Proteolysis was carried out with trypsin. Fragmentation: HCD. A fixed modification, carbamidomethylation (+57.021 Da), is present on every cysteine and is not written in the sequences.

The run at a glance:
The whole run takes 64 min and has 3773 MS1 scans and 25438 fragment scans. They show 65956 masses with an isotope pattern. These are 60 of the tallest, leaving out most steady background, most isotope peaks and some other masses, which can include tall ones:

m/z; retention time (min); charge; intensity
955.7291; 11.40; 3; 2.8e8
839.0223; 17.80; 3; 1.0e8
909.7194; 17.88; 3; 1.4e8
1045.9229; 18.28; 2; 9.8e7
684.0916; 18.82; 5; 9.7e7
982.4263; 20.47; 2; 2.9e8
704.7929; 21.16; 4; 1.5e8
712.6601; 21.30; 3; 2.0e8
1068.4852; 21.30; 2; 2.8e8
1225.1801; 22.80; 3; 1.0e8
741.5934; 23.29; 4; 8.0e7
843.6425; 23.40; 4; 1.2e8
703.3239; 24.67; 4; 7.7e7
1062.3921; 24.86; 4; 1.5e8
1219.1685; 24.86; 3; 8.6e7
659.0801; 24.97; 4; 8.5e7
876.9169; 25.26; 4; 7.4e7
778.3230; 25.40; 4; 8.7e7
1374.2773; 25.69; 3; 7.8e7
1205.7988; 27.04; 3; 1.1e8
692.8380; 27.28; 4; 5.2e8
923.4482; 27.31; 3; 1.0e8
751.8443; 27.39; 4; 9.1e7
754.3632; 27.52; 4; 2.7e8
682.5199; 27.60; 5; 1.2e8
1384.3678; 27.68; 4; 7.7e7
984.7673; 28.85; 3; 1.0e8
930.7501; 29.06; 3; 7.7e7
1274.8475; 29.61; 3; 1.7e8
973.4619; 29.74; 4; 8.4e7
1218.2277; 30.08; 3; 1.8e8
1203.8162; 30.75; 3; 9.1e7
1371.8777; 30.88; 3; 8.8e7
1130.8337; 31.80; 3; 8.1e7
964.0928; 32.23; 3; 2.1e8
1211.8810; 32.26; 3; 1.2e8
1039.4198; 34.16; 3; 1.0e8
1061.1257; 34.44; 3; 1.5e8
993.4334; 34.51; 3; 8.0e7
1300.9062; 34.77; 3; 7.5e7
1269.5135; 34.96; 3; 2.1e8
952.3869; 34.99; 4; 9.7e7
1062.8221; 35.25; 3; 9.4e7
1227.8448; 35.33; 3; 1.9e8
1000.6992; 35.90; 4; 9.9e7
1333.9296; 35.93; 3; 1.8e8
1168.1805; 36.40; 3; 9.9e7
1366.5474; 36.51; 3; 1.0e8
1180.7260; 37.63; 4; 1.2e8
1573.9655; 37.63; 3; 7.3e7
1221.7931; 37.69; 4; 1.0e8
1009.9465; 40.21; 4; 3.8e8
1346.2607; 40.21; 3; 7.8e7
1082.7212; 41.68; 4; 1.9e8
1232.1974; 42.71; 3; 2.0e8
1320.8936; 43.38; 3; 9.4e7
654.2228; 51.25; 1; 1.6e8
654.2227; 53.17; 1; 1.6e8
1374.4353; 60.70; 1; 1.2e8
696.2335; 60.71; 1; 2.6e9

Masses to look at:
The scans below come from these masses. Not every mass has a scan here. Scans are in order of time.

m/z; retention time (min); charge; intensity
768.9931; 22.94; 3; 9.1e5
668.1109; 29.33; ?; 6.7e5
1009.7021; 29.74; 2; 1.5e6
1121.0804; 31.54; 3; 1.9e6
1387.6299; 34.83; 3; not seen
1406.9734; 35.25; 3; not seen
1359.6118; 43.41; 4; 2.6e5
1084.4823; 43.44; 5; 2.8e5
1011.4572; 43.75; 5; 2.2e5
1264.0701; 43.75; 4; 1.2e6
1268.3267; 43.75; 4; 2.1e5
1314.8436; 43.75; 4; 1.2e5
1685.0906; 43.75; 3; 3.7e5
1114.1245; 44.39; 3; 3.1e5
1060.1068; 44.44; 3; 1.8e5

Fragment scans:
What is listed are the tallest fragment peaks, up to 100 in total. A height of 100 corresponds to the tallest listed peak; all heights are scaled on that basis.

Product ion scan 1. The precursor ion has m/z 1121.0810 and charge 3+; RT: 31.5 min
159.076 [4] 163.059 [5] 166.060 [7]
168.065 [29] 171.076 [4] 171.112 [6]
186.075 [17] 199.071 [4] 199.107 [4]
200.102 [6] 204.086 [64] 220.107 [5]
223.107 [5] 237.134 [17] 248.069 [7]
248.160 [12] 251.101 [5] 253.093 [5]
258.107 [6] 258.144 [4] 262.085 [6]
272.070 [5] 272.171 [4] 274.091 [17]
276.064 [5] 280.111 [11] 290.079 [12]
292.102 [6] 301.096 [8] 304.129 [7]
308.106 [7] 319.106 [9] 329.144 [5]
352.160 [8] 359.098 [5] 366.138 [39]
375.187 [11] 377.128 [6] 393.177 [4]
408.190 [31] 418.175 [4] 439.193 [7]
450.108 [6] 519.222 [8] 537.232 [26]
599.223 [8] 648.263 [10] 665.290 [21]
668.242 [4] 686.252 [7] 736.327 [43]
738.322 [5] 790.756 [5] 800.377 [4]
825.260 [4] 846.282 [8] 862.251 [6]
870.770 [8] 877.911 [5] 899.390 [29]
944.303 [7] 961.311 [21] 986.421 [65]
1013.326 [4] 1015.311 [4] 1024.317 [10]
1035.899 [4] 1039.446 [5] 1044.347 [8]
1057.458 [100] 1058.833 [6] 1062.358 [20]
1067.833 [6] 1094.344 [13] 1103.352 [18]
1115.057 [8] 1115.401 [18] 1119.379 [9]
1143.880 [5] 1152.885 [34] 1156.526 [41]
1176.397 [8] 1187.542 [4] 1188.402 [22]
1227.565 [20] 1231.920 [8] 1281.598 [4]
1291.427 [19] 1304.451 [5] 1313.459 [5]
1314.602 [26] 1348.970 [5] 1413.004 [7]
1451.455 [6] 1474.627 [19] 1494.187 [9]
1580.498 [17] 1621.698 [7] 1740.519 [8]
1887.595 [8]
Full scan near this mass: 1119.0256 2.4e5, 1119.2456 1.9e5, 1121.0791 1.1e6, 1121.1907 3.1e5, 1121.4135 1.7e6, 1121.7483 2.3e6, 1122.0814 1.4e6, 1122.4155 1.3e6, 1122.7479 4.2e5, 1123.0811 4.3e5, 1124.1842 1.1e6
Candidates, best first:
1) VHDSCSCDTGGDCECFCSAVASYAQECTK | 0.99
Annotated peaks:
y9: 1057.458
y8: 986.421
y6: 736.327
y10: 1156.526
b20 2+: 1152.885
y3: 408.190
y7: 899.390
y4: 537.232
y12: 1314.602
b21 2+: 1188.402
b8: 961.311
y5: 665.290
b9: 1062.358
y11: 1227.565
y13: 1474.627
b12: 1291.427
b19 2+: 1103.352
prec-NH3 3+: 1115.401
b2: 237.134
b14: 1580.498
b19-H2O 2+: 1094.344
y2: 248.160
internal CE: 290.079
internal CF-CO: 280.111
b17 2+: 1024.317
y5-NH3: 648.263
b10: 1119.379
internal CSA: 319.106
b3: 352.160
b22 2+: 1231.920
internal CSA-H2O: 301.096
b7: 846.282
b15 2+: 870.770
b5: 599.223
b9-H2O: 1044.347
b11: 1176.397
y4-H2O: 519.222
b15: 1740.519
b16: 1887.595
b16 2+: 944.303
internal SC: 248.069
b6: 686.252
internal CF: 308.106
y14: 1621.698
b25 2+: 1413.004
b4: 439.193
b13: 1451.455
b18-H2O 2+: 1058.833
internal AQ: 200.102
b18 2+: 1067.833
internal AV: 171.112
internal QE: 258.107
internal CT: 262.085
internal CEC: 450.108
internal CE-H2O: 272.070
b24 2+: 1348.970
internal HD: 253.093
b23-H2O 2+: 1304.451
b14 2+: 790.756
internal CD: 276.064
internal SY-CO: 223.107
internal SY: 251.101
b20-H2O 2+: 1143.880
internal AQE: 329.144
y9-H2O: 1039.446
b23 2+: 1313.459
internal TG: 159.076
internal CSAV: 418.175
b17-H2O 2+: 1015.311
b6-H2O: 668.242
internal ASYA: 393.177
internal SAV: 258.144
y17 2+: 1035.899

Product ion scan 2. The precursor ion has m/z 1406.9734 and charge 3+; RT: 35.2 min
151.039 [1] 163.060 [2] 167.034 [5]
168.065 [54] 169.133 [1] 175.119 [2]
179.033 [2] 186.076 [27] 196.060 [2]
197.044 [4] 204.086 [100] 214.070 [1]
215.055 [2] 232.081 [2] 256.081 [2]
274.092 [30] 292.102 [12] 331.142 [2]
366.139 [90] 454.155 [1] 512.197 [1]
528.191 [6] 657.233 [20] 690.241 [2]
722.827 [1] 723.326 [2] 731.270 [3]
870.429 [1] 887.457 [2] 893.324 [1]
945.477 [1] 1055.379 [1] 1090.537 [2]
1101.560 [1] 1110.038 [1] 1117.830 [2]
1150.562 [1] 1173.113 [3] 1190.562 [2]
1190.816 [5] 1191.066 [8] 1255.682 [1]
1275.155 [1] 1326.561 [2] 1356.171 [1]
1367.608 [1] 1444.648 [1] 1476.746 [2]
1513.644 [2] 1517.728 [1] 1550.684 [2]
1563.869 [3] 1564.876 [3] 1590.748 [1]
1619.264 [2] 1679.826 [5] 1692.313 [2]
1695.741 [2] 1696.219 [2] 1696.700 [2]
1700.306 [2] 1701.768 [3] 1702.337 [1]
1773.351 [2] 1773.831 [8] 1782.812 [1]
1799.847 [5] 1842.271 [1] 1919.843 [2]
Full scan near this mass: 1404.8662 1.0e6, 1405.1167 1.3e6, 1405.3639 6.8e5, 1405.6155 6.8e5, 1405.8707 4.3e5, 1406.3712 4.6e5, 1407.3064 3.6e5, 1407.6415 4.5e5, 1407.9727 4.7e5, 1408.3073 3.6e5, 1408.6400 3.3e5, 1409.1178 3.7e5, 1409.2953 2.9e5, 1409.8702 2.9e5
Candidates, best first: unknown

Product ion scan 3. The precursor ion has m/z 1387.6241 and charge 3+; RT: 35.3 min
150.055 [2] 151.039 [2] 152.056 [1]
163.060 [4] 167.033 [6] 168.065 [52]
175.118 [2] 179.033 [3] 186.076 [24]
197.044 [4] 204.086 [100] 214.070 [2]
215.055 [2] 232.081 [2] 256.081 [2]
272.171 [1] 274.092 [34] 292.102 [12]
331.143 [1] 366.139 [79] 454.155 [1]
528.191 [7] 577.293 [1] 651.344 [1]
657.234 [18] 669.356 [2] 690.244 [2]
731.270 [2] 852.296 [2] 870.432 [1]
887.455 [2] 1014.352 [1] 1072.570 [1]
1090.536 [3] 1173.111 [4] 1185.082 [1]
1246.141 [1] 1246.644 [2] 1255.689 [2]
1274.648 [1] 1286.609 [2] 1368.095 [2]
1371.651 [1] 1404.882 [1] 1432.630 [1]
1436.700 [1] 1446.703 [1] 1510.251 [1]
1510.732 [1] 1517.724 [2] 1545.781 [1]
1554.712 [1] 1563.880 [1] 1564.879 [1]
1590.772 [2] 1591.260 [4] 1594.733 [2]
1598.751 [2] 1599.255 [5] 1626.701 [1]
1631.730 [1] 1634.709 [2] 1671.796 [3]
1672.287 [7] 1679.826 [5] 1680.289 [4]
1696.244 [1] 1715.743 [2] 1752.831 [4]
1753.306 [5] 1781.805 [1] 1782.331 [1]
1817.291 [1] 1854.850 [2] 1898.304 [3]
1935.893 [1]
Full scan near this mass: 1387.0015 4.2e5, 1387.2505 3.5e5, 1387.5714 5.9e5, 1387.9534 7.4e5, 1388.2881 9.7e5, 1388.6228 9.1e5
Candidates, best first: no confident match

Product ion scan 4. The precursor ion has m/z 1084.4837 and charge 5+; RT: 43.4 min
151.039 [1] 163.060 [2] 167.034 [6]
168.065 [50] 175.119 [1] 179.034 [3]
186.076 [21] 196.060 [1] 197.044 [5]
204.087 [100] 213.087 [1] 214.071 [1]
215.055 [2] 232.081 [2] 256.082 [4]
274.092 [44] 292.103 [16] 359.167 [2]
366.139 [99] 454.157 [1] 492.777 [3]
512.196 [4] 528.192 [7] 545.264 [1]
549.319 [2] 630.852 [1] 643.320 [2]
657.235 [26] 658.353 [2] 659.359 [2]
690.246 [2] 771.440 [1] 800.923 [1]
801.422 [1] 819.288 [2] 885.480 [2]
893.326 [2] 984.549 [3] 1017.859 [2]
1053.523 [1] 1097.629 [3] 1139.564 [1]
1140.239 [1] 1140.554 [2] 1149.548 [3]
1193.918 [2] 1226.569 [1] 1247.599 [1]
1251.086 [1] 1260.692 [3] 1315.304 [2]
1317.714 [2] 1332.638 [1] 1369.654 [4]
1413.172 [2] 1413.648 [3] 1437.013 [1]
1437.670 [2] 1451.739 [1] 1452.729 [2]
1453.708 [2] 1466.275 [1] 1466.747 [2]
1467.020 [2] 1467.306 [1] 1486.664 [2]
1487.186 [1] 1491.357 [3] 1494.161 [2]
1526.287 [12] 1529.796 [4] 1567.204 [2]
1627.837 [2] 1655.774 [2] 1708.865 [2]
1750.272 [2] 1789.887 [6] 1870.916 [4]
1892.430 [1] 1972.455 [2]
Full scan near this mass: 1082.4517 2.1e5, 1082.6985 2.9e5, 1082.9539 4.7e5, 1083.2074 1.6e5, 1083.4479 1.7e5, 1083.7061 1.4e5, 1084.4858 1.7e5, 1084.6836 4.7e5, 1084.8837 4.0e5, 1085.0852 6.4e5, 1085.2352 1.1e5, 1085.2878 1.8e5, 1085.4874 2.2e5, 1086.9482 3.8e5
Candidates, best first:
1) RSDSVILNVLYGPDAPTISPLNTSYR plus an N-glycan near 2570 Da; its composition is open | 0.90
Annotated peaks:
HexNAc oxonium: 204.087
HexHexNAc oxonium: 366.139
HexNAc-2H2O oxonium: 168.065
NeuAc-H2O oxonium: 274.092
HexHexNAcNeuAc oxonium: 657.235
HexNAc-H2O oxonium: 186.076
NeuAc oxonium: 292.103
Y1 2+: 1526.287
Hex2HexNAc oxonium: 528.192
Y4 2+: 1789.887
Y5 2+: 1870.916
b14: 1529.796
b10: 1097.629
b9: 984.549
b9 2+: 492.777
b11: 1260.692
b10 2+: 549.319
b8: 885.480
b3: 359.167
Y1 3+: 1017.859
Y3 2+: 1708.865
Y2 2+: 1627.837
b12: 1317.714
b12 2+: 659.359
b6: 658.353
b15 2+ iso1: 801.422
b7: 771.440
internal PD: 213.087
y1: 175.119
Y5 3+: 1247.599
b11 2+: 630.852
b5: 545.264
b15 2+: 800.923
Y3 3+: 1139.564

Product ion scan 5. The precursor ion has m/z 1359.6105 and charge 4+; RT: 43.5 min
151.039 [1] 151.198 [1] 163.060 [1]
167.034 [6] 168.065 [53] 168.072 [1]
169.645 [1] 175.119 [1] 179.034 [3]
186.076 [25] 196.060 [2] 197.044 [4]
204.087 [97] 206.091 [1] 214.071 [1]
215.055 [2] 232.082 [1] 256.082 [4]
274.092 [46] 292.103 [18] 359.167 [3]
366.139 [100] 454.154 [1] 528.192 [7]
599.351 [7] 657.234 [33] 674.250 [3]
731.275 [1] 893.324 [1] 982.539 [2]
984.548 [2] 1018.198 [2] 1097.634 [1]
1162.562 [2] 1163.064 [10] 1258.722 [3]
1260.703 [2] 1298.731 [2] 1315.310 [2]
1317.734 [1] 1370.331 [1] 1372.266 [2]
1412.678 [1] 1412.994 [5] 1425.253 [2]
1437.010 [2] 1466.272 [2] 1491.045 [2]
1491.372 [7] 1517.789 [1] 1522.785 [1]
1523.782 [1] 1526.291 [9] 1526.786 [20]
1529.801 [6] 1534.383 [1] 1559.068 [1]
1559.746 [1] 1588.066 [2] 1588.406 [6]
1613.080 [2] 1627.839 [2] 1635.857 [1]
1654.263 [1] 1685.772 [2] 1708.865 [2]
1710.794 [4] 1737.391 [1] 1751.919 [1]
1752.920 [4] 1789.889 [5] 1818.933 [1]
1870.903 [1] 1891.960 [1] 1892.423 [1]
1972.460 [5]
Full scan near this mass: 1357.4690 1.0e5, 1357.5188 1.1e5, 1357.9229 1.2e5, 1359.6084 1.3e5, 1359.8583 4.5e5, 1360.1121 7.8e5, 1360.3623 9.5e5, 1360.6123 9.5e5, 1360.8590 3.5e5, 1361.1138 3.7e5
Candidates, best first:
1) RSDSVILNVLYGPDAPTISPLNTSYR with an N-glycan of about 2587 Da, composition not settled | 0.90
Annotated peaks:
HexHexNAc oxonium: 366.139
HexNAc oxonium: 204.087
HexNAc-2H2O oxonium: 168.065
NeuAc-H2O oxonium: 274.092
HexHexNAcNeuAc oxonium: 657.234
HexNAc-H2O oxonium: 186.076
Y1 2+ iso1: 1526.786
NeuAc oxonium: 292.103
Y1 2+: 1526.291
Hex2HexNAc oxonium: 528.192
b14: 1529.801
Y4 2+: 1789.889
b3: 359.167
Y2 2+: 1627.839
b11: 1260.703
Y3 2+: 1708.865
b9: 984.548
b10: 1097.634
y1: 175.119
b12: 1317.734
Y5 2+: 1870.903

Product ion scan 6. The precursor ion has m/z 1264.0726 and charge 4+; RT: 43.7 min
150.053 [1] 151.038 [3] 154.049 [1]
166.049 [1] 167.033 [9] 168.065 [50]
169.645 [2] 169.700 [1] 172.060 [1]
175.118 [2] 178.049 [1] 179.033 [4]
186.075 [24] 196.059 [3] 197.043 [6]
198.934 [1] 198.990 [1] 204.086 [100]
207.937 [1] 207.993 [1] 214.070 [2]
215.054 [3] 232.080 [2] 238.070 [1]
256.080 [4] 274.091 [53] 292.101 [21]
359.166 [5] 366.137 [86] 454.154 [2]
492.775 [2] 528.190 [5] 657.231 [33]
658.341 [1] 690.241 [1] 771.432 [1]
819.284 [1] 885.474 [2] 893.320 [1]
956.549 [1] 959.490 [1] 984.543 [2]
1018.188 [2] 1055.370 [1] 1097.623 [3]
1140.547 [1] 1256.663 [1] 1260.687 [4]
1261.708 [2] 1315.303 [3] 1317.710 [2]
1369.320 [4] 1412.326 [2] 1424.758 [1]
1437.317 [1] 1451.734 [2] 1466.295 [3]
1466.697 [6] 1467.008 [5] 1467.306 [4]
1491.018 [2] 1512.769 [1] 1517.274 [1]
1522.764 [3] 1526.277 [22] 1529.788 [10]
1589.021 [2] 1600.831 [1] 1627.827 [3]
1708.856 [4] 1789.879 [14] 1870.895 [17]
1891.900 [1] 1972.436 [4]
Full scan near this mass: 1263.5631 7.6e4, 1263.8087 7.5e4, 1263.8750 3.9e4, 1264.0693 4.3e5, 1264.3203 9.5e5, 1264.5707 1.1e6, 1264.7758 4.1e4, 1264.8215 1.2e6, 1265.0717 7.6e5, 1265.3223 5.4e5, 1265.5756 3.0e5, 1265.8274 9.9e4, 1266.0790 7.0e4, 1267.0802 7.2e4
Candidates, best first:
1) RSDSVILNVLYGPDAPTISPLN[Glycan:HexNAc4Hex5NeuAc2]TSYR | 0.90
Annotated peaks:
HexNAc oxonium: 204.086
HexHexNAc oxonium: 366.137
NeuAc-H2O oxonium: 274.091
HexNAc-2H2O oxonium: 168.065
HexHexNAcNeuAc oxonium: 657.231
HexNAc-H2O oxonium: 186.075
Y1 2+: 1526.277
NeuAc oxonium: 292.101
Y5 2+: 1870.895
Y4 2+: 1789.879
b14: 1529.788
Hex2HexNAc oxonium: 528.190
b3: 359.166
Y3 2+: 1708.856
b11: 1260.687
b10: 1097.623
Y2 2+: 1627.827
b9: 984.543
b12: 1317.710
b8: 885.474
y1: 175.118
b9 2+: 492.775
b15: 1600.831
a9: 956.549
b7: 771.432
b14-NH3: 1512.769

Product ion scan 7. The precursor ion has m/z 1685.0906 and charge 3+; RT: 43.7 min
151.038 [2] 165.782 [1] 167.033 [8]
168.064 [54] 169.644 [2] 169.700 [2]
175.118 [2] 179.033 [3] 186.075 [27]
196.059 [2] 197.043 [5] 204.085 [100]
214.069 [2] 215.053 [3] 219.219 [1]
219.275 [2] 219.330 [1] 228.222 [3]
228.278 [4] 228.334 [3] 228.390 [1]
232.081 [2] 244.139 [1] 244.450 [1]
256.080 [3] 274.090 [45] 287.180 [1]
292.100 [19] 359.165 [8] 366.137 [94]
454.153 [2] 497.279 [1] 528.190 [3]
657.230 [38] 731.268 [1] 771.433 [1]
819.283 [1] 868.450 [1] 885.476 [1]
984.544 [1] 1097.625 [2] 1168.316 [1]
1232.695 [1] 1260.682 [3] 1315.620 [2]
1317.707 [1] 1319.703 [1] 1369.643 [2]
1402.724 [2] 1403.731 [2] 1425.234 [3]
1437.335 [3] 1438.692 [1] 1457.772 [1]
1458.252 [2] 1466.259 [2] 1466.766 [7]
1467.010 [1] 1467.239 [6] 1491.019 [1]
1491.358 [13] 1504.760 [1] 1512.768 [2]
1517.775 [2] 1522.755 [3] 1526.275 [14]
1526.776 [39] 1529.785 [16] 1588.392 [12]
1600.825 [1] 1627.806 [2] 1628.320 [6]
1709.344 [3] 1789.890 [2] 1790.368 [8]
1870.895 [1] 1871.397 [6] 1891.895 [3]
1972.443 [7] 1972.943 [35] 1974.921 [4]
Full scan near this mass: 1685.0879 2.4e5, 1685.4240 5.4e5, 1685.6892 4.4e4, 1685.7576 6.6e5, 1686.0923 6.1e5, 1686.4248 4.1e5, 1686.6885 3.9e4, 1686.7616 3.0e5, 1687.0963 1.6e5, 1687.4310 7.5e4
Candidates, best first:
1) RSDSVILNVLYGPDAPTISPLN[Glycan:HexNAc4Hex5NeuAc2]TSYR | 0.90
Annotated peaks:
HexNAc oxonium: 204.085
HexHexNAc oxonium: 366.137
HexNAc-2H2O oxonium: 168.064
NeuAc-H2O oxonium: 274.090
Y1 2+ iso1: 1526.776
HexHexNAcNeuAc oxonium: 657.230
HexNAc-H2O oxonium: 186.075
NeuAc oxonium: 292.100
b14: 1529.785
Y1 2+: 1526.275
b3: 359.165
Y2 2+ iso1: 1628.320
Y5 2+ iso1: 1871.397
Hex2HexNAc oxonium: 528.190
b11: 1260.682
y1: 175.118
Y2 2+: 1627.806
b14-NH3: 1512.768
b10: 1097.625
Y5 2+: 1870.895
b9: 984.544
b8: 885.476
b8-NH3: 868.450
b7: 771.433
b12: 1317.707
a11: 1232.695
b2: 244.139
b15: 1600.825

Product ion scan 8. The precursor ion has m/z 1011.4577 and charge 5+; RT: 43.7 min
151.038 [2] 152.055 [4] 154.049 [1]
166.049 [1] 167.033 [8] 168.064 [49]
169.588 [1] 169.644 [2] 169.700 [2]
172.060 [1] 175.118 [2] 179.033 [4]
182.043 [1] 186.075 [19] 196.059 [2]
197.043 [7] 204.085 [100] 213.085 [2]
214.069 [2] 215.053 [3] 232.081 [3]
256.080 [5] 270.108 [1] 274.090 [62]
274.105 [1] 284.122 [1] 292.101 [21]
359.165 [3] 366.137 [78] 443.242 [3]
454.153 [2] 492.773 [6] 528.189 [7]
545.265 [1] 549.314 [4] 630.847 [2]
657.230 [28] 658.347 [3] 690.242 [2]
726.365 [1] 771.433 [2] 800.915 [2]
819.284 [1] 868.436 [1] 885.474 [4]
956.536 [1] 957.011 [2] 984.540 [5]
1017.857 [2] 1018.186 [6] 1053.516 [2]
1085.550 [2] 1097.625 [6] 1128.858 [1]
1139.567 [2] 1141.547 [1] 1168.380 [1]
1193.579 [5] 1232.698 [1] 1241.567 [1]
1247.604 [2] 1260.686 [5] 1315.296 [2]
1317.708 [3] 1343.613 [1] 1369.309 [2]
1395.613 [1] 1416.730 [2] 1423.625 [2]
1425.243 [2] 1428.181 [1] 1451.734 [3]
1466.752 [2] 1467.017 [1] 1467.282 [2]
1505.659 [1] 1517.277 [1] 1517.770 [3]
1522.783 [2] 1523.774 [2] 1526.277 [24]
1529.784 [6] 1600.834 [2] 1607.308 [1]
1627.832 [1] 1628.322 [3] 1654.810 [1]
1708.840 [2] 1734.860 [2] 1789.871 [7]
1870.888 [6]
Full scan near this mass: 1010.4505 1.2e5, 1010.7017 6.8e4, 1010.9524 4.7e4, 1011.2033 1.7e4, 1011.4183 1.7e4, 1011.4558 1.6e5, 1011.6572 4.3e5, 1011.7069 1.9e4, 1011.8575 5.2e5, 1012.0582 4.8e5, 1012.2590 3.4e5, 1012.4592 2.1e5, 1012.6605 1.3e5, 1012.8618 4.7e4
Candidates, best first:
1) RSDSVILNVLYGPDAPTISPLN[Glycan:HexNAc4Hex5NeuAc2]TSYR | 0.90
Annotated peaks:
HexNAc oxonium: 204.085
HexHexNAc oxonium: 366.137
NeuAc-H2O oxonium: 274.090
HexNAc-2H2O oxonium: 168.064
HexHexNAcNeuAc oxonium: 657.230
Y1 2+: 1526.277
NeuAc oxonium: 292.101
HexNAc-H2O oxonium: 186.075
Y4 2+: 1789.871
Hex2HexNAc oxonium: 528.189
b10: 1097.625
b14: 1529.784
Y5 2+: 1870.888
b9 2+: 492.773
Y1 3+ iso1: 1018.186
b11: 1260.686
Y4 3+: 1193.579
b9: 984.540
b8: 885.474
b10 2+: 549.314
b12: 1317.708
b3: 359.165
b6: 658.347
b8 2+: 443.242
Y1 3+: 1017.857
Y5 3+: 1247.604
b11 2+: 630.847
b7: 771.433
b15 2+: 800.915
Y3 2+: 1708.840
b15: 1600.834
Y3 3+: 1139.567
y1: 175.118
Y2 3+: 1085.550
internal PD: 213.085
internal PDA: 284.122
a11: 1232.698
b5: 545.265
internal GPD: 270.108

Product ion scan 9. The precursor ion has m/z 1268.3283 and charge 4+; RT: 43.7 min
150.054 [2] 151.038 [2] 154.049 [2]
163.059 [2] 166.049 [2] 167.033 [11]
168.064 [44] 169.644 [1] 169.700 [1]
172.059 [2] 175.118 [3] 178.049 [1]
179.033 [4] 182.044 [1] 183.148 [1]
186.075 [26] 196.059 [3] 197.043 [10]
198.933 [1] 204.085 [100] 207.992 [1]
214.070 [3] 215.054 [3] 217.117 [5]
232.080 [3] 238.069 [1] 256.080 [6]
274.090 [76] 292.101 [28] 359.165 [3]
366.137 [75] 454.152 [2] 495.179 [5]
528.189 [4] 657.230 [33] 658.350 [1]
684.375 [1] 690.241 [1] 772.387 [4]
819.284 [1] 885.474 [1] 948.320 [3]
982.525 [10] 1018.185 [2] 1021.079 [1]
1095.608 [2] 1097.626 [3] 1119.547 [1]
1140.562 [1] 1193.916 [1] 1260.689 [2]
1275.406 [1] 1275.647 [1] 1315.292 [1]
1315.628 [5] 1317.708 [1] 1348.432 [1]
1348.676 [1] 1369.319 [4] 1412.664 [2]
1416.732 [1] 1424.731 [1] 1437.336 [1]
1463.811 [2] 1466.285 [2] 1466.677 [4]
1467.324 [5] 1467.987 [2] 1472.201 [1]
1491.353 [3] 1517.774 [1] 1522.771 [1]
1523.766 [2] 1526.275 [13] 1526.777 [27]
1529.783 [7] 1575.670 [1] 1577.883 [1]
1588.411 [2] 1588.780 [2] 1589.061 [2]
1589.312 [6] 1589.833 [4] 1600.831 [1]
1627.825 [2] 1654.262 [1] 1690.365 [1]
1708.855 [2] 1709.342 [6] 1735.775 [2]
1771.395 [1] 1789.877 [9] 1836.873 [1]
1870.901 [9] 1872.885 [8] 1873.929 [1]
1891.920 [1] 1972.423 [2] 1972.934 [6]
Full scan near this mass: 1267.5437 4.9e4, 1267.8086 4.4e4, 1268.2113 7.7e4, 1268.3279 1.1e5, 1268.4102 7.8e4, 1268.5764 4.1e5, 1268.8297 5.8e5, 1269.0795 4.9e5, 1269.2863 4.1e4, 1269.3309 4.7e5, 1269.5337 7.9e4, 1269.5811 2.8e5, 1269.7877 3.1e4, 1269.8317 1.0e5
Candidates, best first:
1) RSDSVILNVLYGPDAPTISPLNTSYR with an N-glycan of about 2222 Da, composition not settled | 0.90
Annotated peaks:
HexNAc oxonium: 204.085
NeuAc-H2O oxonium: 274.090
HexHexNAc oxonium: 366.137
HexNAc-2H2O oxonium: 168.064
HexHexNAcNeuAc oxonium: 657.230
NeuAc oxonium: 292.101
Y1 2+ iso1: 1526.777
HexNAc-H2O oxonium: 186.075
Y1 2+: 1526.275
Y4 2+: 1789.877
Y5 2+: 1870.901
b14: 1529.783
Hex2HexNAc oxonium: 528.189
b3: 359.165
b10: 1097.626
y1: 175.118
Y3 2+: 1708.855
Y2 2+: 1627.825
b11: 1260.689
y15: 1588.780
b12: 1317.708
b8: 885.474
Y0 2+: 1424.731
b15: 1600.831
b6: 658.350

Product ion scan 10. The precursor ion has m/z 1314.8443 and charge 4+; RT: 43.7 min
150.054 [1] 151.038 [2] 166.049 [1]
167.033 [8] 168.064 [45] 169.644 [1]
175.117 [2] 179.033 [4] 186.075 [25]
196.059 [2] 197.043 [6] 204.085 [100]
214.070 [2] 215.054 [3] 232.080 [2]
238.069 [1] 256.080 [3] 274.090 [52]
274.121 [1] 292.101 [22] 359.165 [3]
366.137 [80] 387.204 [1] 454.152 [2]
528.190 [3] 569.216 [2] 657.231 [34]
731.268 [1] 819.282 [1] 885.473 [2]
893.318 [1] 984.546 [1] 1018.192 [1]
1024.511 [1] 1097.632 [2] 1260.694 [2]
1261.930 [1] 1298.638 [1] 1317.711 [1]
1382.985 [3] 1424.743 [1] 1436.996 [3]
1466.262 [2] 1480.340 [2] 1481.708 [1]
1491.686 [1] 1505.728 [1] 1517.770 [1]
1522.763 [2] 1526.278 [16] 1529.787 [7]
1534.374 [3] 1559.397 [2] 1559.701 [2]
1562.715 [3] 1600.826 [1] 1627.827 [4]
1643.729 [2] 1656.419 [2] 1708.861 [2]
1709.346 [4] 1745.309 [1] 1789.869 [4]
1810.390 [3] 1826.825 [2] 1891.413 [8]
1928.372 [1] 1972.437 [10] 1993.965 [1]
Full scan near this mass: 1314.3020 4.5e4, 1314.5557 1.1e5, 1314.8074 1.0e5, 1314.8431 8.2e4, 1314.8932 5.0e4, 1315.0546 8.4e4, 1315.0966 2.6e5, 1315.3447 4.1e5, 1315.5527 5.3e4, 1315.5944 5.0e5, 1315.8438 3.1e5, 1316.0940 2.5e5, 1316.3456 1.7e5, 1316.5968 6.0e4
Candidates, best first:
1) RSDSVILNVLYGPDAPTISPLN[Glycan:HexNAc5Hex5NeuAc2]TSYR | 0.90
Annotated peaks:
HexNAc oxonium: 204.085
HexHexNAc oxonium: 366.137
NeuAc-H2O oxonium: 274.090
HexNAc-2H2O oxonium: 168.064
HexHexNAcNeuAc oxonium: 657.231
HexNAc-H2O oxonium: 186.075
NeuAc oxonium: 292.101
Y1 2+: 1526.278
b14: 1529.787
Y4 2+: 1789.869
Y2 2+: 1627.827
b3: 359.165
Hex2HexNAc oxonium: 528.190
b11: 1260.694
y1: 175.117
b10: 1097.632
Y3 2+: 1708.861
b8: 885.473
Y0 2+: 1424.743
b15: 1600.826
b9: 984.546
b12: 1317.711

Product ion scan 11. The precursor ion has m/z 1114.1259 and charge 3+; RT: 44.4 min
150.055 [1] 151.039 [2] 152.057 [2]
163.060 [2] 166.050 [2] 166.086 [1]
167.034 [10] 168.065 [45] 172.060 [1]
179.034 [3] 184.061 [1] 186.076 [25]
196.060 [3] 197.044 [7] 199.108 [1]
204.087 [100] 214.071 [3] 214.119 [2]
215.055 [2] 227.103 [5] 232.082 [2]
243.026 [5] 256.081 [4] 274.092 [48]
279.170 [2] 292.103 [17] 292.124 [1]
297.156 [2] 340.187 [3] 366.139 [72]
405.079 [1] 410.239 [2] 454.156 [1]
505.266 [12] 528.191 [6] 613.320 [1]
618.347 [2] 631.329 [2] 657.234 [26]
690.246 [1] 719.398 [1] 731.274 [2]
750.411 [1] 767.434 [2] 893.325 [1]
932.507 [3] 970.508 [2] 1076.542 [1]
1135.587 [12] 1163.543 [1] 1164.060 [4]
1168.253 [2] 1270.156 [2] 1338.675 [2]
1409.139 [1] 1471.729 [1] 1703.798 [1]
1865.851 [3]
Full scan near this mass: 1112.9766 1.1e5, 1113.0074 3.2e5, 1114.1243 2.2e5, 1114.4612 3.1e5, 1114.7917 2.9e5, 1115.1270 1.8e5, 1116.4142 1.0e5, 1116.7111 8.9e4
Candidates, best first:
1) N[Glycan:HexNAc5Hex5NeuAc2]VTLPEIF | 0.90
Annotated peaks:
HexNAc oxonium: 204.087
HexHexNAc oxonium: 366.139
NeuAc-H2O oxonium: 274.092
HexNAc-2H2O oxonium: 168.065
HexHexNAcNeuAc oxonium: 657.234
HexNAc-H2O oxonium: 186.076
NeuAc oxonium: 292.103
Y1: 1135.587
y4: 505.266
Hex2HexNAc oxonium: 528.191
internal PE: 227.103
internal LPE: 340.187
Y0: 932.507
b3-H2O: 297.156
b2: 214.119
Y2: 1338.675
y5: 618.347
y2: 279.170
b4-H2O: 410.239
b7: 767.434
y6: 719.398
internal PE-CO: 199.108
b7-NH3: 750.411
y1: 166.086

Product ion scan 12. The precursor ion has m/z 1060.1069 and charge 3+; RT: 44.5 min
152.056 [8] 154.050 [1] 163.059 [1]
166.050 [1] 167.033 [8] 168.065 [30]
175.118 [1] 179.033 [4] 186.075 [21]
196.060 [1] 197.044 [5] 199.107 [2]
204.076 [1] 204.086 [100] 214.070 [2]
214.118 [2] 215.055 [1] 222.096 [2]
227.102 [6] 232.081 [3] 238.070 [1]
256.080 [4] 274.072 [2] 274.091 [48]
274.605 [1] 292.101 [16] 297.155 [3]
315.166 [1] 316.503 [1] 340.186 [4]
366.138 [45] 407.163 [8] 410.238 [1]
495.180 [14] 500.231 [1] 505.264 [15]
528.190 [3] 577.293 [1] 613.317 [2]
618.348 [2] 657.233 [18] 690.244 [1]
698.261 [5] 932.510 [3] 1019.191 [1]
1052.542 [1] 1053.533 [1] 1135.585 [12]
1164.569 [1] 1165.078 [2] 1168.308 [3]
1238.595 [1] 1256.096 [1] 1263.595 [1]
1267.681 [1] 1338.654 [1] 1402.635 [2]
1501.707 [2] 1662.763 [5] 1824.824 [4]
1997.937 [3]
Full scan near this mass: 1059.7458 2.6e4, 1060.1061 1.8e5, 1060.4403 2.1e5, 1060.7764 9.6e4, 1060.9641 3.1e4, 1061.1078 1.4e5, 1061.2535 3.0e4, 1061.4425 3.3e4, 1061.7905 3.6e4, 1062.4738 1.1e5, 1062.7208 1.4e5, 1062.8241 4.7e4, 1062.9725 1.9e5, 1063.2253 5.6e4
Candidates, best first:
1) N[Glycan:HexNAc5Hex4NeuAc2]VTLPEIF | 0.90
Annotated peaks:
HexNAc oxonium: 204.086
NeuAc-H2O oxonium: 274.091
HexHexNAc oxonium: 366.138
HexNAc-2H2O oxonium: 168.065
HexNAc-H2O oxonium: 186.075
HexHexNAcNeuAc oxonium: 657.233
NeuAc oxonium: 292.101
y4: 505.264
Y1: 1135.585
internal PE: 227.102
Y4: 1662.763
Y5: 1824.824
internal LPE: 340.186
Y0: 932.510
Hex2HexNAc oxonium: 528.190
b3-H2O: 297.155
b2: 214.118
y5: 618.348
internal PE-CO: 199.107
b4-H2O: 410.238
Y2: 1338.654
b3: 315.166

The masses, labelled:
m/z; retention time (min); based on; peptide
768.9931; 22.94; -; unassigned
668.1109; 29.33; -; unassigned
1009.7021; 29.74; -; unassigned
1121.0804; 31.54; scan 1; VHDSCSCDTGGDCECFCSAVASYAQECTK
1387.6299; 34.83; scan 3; unassigned
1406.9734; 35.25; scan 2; unassigned
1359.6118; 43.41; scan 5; RSDSVILNVLYGPDAPTISPLNTSYR, glycosylated (about 2587 Da of glycan, composition uncertain)
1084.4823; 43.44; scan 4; RSDSVILNVLYGPDAPTISPLNTSYR carrying about 2570 Da of N-glycan of unsettled composition
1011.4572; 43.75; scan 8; RSDSVILNVLYGPDAPTISPLN[Glycan:HexNAc4Hex5NeuAc2]TSYR
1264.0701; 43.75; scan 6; RSDSVILNVLYGPDAPTISPLN[Glycan:HexNAc4Hex5NeuAc2]TSYR
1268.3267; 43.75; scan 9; RSDSVILNVLYGPDAPTISPLNTSYR, glycosylated (about 2222 Da of glycan, composition uncertain)
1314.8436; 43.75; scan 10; RSDSVILNVLYGPDAPTISPLN[Glycan:HexNAc5Hex5NeuAc2]TSYR
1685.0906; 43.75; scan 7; RSDSVILNVLYGPDAPTISPLN[Glycan:HexNAc4Hex5NeuAc2]TSYR
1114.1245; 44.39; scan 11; N[Glycan:HexNAc5Hex5NeuAc2]VTLPEIF
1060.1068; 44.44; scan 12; N[Glycan:HexNAc5Hex4NeuAc2]VTLPEIF